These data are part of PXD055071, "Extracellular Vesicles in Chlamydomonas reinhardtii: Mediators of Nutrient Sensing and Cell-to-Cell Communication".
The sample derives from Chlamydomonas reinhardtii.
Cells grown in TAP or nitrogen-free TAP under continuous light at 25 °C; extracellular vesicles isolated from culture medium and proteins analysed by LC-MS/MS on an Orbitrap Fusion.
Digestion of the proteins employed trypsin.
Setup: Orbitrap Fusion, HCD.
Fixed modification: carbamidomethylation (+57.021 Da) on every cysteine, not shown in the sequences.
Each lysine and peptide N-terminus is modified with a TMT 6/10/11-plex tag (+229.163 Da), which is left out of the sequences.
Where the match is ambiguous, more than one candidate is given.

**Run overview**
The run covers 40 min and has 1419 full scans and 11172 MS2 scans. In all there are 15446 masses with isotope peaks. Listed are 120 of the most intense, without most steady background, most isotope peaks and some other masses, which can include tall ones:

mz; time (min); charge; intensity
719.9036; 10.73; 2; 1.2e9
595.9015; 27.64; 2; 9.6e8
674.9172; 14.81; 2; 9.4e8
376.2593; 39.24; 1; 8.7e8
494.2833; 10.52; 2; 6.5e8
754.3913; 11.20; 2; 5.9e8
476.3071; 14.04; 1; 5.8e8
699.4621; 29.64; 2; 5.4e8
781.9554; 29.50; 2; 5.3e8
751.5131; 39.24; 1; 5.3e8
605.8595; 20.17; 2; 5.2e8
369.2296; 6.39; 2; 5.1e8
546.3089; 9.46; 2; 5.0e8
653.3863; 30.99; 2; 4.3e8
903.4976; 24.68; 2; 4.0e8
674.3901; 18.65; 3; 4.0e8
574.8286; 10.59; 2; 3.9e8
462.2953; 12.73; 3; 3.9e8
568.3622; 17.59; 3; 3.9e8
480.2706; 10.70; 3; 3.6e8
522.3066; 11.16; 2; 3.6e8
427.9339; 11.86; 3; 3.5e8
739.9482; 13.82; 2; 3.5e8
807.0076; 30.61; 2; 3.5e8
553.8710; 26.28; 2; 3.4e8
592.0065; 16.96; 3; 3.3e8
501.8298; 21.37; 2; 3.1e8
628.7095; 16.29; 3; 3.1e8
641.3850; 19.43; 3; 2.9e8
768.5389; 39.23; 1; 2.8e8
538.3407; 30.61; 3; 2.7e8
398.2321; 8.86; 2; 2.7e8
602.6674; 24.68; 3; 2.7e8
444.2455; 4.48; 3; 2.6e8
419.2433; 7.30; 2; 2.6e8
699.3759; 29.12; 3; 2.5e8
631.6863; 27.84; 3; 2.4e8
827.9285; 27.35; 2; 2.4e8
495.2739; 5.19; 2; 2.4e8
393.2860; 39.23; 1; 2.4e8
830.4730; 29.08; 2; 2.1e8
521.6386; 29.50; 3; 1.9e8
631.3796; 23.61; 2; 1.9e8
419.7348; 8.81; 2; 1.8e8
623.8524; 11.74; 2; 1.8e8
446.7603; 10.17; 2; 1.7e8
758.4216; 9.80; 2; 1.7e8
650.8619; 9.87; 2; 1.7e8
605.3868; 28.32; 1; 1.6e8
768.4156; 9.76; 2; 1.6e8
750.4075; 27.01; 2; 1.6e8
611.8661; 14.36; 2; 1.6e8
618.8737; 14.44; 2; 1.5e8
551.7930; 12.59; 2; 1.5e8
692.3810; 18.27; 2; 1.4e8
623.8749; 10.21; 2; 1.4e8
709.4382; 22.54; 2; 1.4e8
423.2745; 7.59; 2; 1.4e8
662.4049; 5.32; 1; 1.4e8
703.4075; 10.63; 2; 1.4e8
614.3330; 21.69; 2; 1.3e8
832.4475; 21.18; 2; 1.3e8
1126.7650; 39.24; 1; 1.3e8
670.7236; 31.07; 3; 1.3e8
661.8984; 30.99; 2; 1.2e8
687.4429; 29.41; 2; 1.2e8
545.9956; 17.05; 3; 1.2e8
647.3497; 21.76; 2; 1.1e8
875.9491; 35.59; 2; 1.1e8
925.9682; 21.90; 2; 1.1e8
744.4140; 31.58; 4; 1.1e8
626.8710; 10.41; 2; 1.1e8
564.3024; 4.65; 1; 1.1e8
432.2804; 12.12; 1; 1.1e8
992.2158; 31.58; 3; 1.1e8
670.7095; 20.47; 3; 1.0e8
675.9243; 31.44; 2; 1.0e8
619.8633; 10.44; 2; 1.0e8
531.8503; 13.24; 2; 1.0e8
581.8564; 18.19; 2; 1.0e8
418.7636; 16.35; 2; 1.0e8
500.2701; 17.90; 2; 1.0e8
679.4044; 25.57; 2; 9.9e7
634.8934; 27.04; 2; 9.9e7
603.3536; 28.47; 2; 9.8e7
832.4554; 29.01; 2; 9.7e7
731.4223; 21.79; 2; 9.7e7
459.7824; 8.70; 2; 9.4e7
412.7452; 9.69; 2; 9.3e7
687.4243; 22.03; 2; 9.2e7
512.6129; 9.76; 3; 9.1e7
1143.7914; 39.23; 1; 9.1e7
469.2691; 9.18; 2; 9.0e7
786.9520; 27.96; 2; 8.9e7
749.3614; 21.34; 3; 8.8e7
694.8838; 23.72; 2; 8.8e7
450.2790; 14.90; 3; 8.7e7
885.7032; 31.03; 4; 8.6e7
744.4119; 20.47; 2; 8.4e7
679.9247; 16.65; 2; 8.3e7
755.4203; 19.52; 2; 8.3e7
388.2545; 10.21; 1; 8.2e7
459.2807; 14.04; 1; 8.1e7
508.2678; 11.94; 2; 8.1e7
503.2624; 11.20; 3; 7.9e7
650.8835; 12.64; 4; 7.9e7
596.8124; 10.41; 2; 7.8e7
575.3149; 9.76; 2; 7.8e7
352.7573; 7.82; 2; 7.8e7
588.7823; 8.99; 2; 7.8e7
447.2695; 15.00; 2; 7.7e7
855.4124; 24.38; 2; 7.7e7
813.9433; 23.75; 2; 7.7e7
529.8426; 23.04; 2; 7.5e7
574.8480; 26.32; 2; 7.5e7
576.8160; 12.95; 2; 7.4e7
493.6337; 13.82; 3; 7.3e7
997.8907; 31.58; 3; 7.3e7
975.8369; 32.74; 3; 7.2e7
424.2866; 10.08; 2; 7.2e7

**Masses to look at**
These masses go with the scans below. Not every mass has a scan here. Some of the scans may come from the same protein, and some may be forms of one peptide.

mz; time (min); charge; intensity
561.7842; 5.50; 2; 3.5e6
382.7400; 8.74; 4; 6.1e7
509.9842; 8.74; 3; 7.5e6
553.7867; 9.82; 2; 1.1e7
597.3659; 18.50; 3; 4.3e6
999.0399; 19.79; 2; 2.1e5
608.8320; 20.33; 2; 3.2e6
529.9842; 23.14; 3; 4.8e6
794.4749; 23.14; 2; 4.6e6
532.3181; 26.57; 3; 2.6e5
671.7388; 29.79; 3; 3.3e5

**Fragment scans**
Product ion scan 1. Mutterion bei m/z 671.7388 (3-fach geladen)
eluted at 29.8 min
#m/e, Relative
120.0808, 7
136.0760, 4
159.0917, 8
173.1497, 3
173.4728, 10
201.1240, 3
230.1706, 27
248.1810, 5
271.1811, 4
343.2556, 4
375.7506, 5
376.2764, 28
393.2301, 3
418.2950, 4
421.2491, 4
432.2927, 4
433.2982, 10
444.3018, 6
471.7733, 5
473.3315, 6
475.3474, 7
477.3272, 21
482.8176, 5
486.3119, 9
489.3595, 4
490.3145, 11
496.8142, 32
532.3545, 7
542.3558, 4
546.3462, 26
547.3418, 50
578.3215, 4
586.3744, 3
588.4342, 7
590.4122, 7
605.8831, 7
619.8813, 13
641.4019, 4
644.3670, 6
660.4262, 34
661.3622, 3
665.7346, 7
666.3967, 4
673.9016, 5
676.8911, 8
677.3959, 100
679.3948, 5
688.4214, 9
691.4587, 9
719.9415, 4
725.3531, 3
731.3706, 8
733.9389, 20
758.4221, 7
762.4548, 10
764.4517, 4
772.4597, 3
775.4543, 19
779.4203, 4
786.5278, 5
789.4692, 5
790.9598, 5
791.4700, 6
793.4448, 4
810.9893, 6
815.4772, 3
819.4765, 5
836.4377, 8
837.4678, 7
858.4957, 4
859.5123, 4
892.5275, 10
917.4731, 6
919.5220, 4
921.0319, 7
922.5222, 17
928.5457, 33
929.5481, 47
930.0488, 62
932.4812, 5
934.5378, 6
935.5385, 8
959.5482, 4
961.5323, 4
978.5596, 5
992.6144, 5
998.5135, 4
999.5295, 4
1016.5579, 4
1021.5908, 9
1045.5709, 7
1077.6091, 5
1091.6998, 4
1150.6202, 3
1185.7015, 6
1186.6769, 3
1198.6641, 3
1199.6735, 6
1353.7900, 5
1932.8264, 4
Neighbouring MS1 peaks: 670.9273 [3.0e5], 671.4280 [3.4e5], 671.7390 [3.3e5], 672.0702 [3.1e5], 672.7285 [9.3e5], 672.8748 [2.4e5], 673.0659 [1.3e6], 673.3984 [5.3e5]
Fragment annotation: y1 (376.28); y2 (433.30); y4 (547.34); y5 (660.43); y6 (775.45); y7 (922.52); y8 (1021.59); y11^2 (810.99); b1 (393.23); b2^2 (375.75); b3^2 (432.29); b4 (992.61); b4^2 (496.81); b5 (1091.70); b5^2 (546.35); b6^2 (619.88); b7 (1353.79); b7^2 (677.40); b8^2 (733.94); b9^2 (762.45); b10^2 (790.96); b11^2 (819.48); y6-17 (758.42); precursor-18^3 (665.73); immonium F (120.08); immonium Y (136.08); whole tag (230.17)
Likeliest peptide: YKIEVFDLGGGK (99%)

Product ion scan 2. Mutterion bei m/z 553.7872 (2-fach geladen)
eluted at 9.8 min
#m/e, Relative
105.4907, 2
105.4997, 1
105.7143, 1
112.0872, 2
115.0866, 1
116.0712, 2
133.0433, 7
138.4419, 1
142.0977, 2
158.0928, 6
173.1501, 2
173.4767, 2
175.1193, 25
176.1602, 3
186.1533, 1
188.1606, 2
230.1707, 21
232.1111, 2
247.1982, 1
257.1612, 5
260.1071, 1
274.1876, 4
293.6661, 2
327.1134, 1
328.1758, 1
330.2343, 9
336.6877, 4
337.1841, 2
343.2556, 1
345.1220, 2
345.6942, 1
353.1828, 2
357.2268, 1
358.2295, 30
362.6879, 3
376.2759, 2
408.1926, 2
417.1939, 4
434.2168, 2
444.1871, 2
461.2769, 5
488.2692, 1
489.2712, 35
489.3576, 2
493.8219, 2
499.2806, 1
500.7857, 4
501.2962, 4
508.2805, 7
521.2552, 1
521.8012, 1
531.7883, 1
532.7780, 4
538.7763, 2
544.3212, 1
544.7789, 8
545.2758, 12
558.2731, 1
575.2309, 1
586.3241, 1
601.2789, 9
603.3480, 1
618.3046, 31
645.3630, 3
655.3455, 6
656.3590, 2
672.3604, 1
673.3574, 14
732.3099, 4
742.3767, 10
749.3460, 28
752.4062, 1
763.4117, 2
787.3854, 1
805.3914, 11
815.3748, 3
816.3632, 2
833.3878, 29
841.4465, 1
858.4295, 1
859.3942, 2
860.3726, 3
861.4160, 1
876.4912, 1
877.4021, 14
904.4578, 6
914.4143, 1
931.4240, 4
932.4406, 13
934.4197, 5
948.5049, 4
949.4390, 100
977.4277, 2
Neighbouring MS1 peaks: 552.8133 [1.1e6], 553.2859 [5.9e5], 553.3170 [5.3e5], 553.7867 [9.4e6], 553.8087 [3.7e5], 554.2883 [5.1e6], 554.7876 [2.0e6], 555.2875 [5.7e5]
Fragment annotation: y1 (175.12); y2 (274.19); y3 (434.22); y4 (521.26); y5 (618.30); y6 (749.35); b1 (358.23); b2 (489.27); b3 (586.32); b4 (673.36); b5 (833.39); y1-17 (158.09); y2-17 (257.16); y3-17 (417.19); y5-17 (601.28); b4-18 (655.35); b5-18 (815.37); b5-17 (816.36); a1 (330.23); a2 (461.28); a4 (645.36); a5 (805.39); precursor-18^2 (544.78); precursor-17^2 (545.28); int. CV-28 (232.11); int. CV (260.11); int. PSC-18 (327.11); int. PSC (345.12); immonium R-17 (112.09); immonium C(cam) (133.04); whole tag (230.17)
Likeliest peptide: QMPSCVR (99%)

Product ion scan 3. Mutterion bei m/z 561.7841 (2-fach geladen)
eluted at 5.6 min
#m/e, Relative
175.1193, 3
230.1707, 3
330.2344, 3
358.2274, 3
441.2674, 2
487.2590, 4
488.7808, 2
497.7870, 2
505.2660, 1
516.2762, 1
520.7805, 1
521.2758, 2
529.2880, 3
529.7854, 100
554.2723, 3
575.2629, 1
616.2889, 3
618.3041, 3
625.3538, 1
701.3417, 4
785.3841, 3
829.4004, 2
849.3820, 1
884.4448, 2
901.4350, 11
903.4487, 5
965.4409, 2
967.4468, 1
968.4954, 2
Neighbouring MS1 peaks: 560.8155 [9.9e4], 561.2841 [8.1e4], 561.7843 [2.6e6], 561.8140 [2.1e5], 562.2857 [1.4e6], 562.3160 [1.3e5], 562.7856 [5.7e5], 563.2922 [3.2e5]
Against scan 2, the neutral mass is about 15.99 Da heavier. Shared peaks include scan 2's b1, y1 and y5. Moved by the same mass: scan 2's b2 to 505.27, b5 to 849.38.
Fragment annotation: y1 (175.12); y5 (618.30); b1 (358.23); b2 (505.27); b5 (849.38); y6-64 (701.34); b2-64 (441.27); b2-18 (487.26); b4-64 (625.35); b5-64 (785.38); a1 (330.23); precursor-64^2 (529.79); whole tag (230.17)
Likeliest peptide: QM(+15.99)PSCVR (90%)

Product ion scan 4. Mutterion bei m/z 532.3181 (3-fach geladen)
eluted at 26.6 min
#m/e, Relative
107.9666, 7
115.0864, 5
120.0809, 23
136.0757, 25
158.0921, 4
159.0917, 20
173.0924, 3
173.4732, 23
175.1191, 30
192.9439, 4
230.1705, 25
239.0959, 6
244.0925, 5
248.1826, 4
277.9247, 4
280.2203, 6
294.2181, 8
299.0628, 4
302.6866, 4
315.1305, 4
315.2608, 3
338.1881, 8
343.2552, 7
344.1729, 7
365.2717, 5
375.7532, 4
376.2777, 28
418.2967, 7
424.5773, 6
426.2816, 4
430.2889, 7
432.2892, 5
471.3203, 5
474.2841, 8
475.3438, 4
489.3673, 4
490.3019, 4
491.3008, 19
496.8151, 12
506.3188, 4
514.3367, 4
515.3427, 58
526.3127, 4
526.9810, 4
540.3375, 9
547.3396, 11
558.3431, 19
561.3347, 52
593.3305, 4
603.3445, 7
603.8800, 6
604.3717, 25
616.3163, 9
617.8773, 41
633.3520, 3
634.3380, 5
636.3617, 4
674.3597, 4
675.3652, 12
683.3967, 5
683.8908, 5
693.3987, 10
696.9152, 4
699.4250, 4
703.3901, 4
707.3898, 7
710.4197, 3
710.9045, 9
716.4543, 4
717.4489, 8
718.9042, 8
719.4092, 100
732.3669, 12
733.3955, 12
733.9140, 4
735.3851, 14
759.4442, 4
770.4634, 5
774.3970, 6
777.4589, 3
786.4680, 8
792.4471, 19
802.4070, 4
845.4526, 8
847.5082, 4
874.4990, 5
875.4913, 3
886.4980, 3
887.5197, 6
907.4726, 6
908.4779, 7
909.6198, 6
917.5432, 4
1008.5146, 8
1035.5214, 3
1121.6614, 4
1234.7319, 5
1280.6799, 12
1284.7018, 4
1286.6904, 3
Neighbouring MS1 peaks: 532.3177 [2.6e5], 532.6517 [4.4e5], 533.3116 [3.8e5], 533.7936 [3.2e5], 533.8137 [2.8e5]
Fragment annotation: y1 (175.12); y3 (474.28); y5 (732.37); y6 (845.45); y7 (1008.51); b1^2 (294.22); b2^2 (375.75); b3^2 (432.29); b4^2 (496.82); b5 (1121.66); b5^2 (561.33); b6 (1234.73); b6^2 (617.88); y1-17 (158.09); y2-17 (344.17); precursor-18^3 (526.31); immonium Y (136.08); immonium W (159.09); whole tag (230.17)
Likeliest peptide: KYIEELWR (99%)

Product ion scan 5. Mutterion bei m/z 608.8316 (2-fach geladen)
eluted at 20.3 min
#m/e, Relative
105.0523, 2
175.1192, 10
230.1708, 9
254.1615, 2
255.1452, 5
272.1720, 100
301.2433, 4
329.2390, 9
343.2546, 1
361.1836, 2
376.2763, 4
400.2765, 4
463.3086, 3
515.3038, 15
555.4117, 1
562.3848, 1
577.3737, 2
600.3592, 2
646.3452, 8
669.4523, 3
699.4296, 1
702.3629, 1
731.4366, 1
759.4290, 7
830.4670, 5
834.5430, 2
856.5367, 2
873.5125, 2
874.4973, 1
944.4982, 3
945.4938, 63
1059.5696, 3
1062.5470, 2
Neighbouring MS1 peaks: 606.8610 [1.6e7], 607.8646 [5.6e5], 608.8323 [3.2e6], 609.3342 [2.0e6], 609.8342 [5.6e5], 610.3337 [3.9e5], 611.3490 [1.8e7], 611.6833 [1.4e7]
Fragment annotation: y1 (175.12); y2 (272.17); y6 (702.36); b1 (329.24); b2 (400.28); b3 (515.30); b4 (646.35); b5 (759.43); b6 (830.47); b7 (945.49); y2-18 (254.16); y2-17 (255.15); a1 (301.24); a5 (731.44); whole tag (230.17)
Likeliest peptide: VADMLADPR (99%)

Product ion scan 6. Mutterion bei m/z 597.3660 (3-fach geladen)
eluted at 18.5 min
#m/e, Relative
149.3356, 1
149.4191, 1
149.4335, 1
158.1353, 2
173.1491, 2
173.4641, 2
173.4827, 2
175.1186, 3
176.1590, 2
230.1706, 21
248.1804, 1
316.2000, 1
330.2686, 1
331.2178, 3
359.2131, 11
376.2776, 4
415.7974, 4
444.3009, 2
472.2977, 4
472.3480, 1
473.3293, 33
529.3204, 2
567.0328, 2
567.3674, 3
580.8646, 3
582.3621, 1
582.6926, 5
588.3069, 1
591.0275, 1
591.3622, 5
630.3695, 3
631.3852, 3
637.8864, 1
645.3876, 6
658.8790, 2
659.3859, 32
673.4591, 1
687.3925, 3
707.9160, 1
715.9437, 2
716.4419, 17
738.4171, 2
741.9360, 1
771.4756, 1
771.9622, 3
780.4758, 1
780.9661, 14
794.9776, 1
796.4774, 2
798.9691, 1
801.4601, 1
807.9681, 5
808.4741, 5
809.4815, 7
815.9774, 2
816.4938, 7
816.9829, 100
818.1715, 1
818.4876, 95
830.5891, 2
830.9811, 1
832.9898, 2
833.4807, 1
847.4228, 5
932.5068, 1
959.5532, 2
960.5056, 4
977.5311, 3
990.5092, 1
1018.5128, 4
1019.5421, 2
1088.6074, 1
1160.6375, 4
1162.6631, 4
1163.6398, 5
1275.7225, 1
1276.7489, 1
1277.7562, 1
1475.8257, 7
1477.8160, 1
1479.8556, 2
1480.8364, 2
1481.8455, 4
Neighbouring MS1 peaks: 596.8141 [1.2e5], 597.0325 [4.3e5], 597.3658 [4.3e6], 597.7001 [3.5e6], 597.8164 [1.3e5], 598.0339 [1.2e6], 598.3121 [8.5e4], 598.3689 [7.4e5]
Fragment annotation: y1 (376.28); y2 (473.33); y3 (830.59); y3^2 (415.80); y6^2 (580.86); y7^2 (631.39); y9^2 (716.44); b1 (359.21); b2 (472.30); b3 (529.32); b4 (630.37); b5 (687.39); b6 (847.42); b7 (960.51); b8^2 (659.39); b9^2 (707.92); a1 (331.22); a2 (444.30); a7 (932.51); precursor-18^3 (591.36); whole tag (230.17)
Likeliest peptide: ELGTGCLKPK (99%)

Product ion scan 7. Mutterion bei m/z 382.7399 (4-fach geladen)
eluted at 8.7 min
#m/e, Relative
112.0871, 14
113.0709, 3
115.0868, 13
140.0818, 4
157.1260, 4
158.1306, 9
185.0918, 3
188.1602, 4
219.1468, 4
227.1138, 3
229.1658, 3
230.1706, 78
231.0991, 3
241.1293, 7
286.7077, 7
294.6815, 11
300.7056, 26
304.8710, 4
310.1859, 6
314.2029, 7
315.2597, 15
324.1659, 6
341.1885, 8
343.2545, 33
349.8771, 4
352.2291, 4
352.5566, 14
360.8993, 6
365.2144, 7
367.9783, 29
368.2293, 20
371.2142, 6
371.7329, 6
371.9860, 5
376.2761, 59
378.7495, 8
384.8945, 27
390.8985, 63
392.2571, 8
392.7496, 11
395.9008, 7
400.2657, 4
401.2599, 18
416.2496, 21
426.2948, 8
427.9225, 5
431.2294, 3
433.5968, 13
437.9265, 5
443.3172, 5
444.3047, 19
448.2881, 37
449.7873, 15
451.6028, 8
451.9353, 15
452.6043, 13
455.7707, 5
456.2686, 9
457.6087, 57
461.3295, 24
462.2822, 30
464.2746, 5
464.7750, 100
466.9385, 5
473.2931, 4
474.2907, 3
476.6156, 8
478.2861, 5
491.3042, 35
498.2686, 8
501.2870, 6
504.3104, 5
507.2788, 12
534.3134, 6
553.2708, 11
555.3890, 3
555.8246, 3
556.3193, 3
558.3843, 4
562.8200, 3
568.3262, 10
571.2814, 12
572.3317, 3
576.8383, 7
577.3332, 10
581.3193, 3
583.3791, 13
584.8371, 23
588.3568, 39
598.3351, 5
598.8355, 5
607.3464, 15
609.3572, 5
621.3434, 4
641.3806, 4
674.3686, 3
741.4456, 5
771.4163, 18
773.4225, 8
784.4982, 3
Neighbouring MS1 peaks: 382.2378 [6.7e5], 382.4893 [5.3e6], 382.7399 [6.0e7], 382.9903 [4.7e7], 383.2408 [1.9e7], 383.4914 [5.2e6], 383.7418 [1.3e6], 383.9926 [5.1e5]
Fragment annotation: y1 (376.28); y2 (491.30); y3 (588.36); y3^2 (294.68); y5^2 (416.25); y6^2 (464.78); y6^3 (310.19); y8^3 (395.90); b1 (343.25); b2 (444.30); b3^2 (300.71); b5^2 (392.75); b6^3 (314.20); b8^2 (576.84); b8^3 (384.89); y2-18 (473.29); y6-18^2 (455.77); y7-17^2 (534.31); y8-17^2 (584.84); b2-18 (426.29); b3-17 (583.38); b6-17^2 (462.28); b8-17^2 (568.33); a1 (315.26); int. PS (185.09); int. PSRPD (553.27); immonium R-17 (112.09); whole tag (230.17)
Likeliest peptide: LTRPSRPDK (99%)

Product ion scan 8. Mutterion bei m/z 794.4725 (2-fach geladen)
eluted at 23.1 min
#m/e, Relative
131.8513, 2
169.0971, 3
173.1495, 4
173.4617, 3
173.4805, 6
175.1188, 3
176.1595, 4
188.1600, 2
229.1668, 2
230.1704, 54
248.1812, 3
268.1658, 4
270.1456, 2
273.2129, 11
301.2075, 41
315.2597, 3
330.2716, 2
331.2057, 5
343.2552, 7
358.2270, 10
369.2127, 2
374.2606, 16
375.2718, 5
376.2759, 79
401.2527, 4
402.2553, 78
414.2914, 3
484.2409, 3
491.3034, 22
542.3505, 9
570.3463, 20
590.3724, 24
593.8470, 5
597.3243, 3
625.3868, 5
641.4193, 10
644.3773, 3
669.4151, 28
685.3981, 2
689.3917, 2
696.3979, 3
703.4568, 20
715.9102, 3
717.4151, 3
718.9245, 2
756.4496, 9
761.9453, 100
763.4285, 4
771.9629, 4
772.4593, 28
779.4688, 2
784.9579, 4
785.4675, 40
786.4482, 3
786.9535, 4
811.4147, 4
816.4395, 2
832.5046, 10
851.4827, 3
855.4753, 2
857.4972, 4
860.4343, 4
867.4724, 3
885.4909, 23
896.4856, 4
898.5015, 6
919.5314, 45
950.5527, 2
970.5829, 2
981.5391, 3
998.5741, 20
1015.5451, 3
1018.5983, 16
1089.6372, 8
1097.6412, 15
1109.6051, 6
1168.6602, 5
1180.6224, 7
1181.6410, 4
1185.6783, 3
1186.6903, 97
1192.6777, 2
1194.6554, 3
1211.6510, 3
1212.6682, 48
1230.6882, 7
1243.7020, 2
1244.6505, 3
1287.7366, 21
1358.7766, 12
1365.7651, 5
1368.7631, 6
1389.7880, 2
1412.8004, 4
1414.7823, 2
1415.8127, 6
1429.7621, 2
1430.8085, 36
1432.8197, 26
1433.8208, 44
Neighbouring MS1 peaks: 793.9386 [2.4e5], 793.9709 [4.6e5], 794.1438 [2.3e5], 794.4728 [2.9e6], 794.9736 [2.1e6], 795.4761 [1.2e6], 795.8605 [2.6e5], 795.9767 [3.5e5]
Fragment annotation: y1 (376.28); y2 (491.30); y3 (590.37); y4 (703.46); y5 (832.50); y6 (919.53); y7 (1018.60); y8 (1089.64); y9 (1186.69); y9^2 (593.85); y10 (1287.74); y10^2 (644.38); b1 (301.21); b2 (402.26); b4 (570.35); b5 (669.42); b6 (756.45); b7 (885.49); b8 (998.57); b9 (1097.64); b10 (1212.67); b7-18 (867.47); b10-18 (1194.66); a1 (273.21); a2 (374.26); a4 (542.35); a5 (641.42); a7 (857.50); a8 (970.58); precursor-18^2 (785.47); int. PA (169.10); int. PAV (268.17); int. TPA (270.15); int. TPAV (369.21); int. PAVSE (484.24); int. PAVSEI (597.32); whole tag (230.17)
Likeliest peptide: ATPAVSEIVDK (99%)

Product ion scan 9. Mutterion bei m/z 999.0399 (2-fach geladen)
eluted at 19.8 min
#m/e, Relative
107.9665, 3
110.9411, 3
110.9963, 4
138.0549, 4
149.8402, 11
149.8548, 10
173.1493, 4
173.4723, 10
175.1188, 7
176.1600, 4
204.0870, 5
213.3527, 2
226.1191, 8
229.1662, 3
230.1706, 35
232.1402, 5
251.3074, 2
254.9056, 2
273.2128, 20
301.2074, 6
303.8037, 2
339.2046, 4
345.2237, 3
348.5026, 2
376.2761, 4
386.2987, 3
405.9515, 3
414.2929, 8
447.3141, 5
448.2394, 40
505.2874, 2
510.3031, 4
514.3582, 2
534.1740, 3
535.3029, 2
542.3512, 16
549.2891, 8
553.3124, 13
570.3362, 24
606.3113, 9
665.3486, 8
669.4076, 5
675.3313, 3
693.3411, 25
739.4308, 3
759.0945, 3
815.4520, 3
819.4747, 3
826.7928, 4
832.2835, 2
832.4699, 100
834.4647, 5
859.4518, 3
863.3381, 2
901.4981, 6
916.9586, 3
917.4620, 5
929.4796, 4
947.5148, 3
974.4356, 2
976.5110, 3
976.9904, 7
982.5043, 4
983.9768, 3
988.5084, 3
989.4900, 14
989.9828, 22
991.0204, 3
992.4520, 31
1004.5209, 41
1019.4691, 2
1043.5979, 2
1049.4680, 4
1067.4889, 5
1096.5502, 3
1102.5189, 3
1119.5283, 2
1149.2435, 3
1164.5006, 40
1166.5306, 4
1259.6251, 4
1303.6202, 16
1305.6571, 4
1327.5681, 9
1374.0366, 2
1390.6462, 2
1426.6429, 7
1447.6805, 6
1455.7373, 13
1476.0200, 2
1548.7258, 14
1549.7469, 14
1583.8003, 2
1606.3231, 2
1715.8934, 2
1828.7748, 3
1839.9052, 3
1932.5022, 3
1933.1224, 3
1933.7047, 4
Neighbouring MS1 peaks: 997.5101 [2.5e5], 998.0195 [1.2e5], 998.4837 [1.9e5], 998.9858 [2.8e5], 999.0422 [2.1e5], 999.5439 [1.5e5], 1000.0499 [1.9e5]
Fragment annotation: y1 (376.28); y2 (447.31); y4 (739.43); y6 (982.50); y7 (1096.55); y8 (1259.63); y10 (1455.74); y11 (1583.80); b1 (301.21); b2 (414.29); b3 (542.35); a1 (273.21); a2 (386.30); a3 (514.36); whole tag (230.17)
Likeliest peptide: AIQPVYNNEYEAK (90%)

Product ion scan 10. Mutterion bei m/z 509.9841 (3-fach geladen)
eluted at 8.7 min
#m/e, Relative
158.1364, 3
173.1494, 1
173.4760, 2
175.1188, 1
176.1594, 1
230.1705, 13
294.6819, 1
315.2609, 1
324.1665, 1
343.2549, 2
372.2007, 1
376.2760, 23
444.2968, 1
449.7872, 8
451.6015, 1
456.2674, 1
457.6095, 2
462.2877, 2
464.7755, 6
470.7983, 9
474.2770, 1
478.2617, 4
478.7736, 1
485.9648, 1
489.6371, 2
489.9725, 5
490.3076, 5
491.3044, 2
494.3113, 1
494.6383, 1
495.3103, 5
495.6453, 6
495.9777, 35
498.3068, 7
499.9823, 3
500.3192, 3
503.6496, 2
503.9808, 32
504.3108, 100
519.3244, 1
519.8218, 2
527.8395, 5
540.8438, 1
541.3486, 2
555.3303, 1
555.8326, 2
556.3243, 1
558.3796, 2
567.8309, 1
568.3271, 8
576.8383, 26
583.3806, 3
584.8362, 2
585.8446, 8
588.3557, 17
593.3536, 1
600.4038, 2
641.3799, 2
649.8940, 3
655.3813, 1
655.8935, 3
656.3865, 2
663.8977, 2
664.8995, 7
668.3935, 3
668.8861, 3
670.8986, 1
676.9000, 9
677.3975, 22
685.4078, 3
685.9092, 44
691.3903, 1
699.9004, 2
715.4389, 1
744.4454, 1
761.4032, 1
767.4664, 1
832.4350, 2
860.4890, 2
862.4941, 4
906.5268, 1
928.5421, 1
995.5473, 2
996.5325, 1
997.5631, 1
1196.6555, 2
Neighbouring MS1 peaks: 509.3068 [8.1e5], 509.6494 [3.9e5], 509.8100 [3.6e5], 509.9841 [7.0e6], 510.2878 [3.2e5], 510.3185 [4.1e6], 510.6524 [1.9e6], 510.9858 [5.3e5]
The same neutral mass as scan 7, in a different charge state and at about the same time. Shared peaks include that scan's b1, b8^2, y1, y2, y3, y3^2 and y6^2.
Fragment annotation: y1 (376.28); y2 (491.30); y3 (588.36); y3^2 (294.68); y6 (928.54); y6^2 (464.78); y8^2 (593.35); b1 (343.25); b3 (600.40); b6^2 (470.80); b7^2 (519.32); b8^2 (576.84); y2-17 (474.28); y8-17^2 (584.84); b3-17 (583.38); b5-17 (767.47); b6-17^2 (462.29); b8-18^2 (567.83); b8-17^2 (568.33); a1 (315.26); precursor-18^3 (503.98); precursor-17^3 (504.31); whole tag (230.17)
Likeliest peptide: LTRPSRPDK (99%)

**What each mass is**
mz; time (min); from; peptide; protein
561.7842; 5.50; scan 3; QM(+15.99)PSCVR; Ribosomal protein L15 (A0A2K3E189)
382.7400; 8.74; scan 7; LTRPSRPDK; Ribosomal protein L15 (A0A2K3E189)
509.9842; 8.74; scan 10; LTRPSRPDK; Ribosomal protein L15 (A0A2K3E189)
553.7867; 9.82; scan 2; QMPSCVR; Ribosomal protein L15 (A0A2K3E189)
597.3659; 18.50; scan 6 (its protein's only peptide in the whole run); ELGTGCLKPK; Pherophorin domain-containing protein (A0A2K3DRG8) (rests on one peptide)
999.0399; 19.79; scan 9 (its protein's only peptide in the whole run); AIQPVYNNEYEAK; Glycoside hydrolase family 42 N-terminal domain-containing protein (A0A2K3E3E1) (rests on one peptide)
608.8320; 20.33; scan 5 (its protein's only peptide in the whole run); VADMLADPR; Catalase (A8J537) (rests on one peptide)
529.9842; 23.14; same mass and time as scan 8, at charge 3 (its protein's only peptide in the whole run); ATPAVSEIVDK; Uncharacterized protein (A0A2K3D0E8) (rests on one peptide)
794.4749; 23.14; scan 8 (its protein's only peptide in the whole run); ATPAVSEIVDK; Uncharacterized protein (A0A2K3D0E8) (rests on one peptide)
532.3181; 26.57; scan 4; KYIEELWR; Ribosomal protein L15 (A0A2K3E189)
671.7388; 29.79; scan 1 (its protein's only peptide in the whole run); YKIEVFDLGGGK; ARL13 (rests on one peptide)

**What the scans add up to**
- Scans 2, 3, 4, 7 and 10: 3 peptides of Ribosomal protein L15 (CHLRE_02g091100v5, A0A2K3E189). These scans cover residues 33-40 and 60-75 of its 232 residues.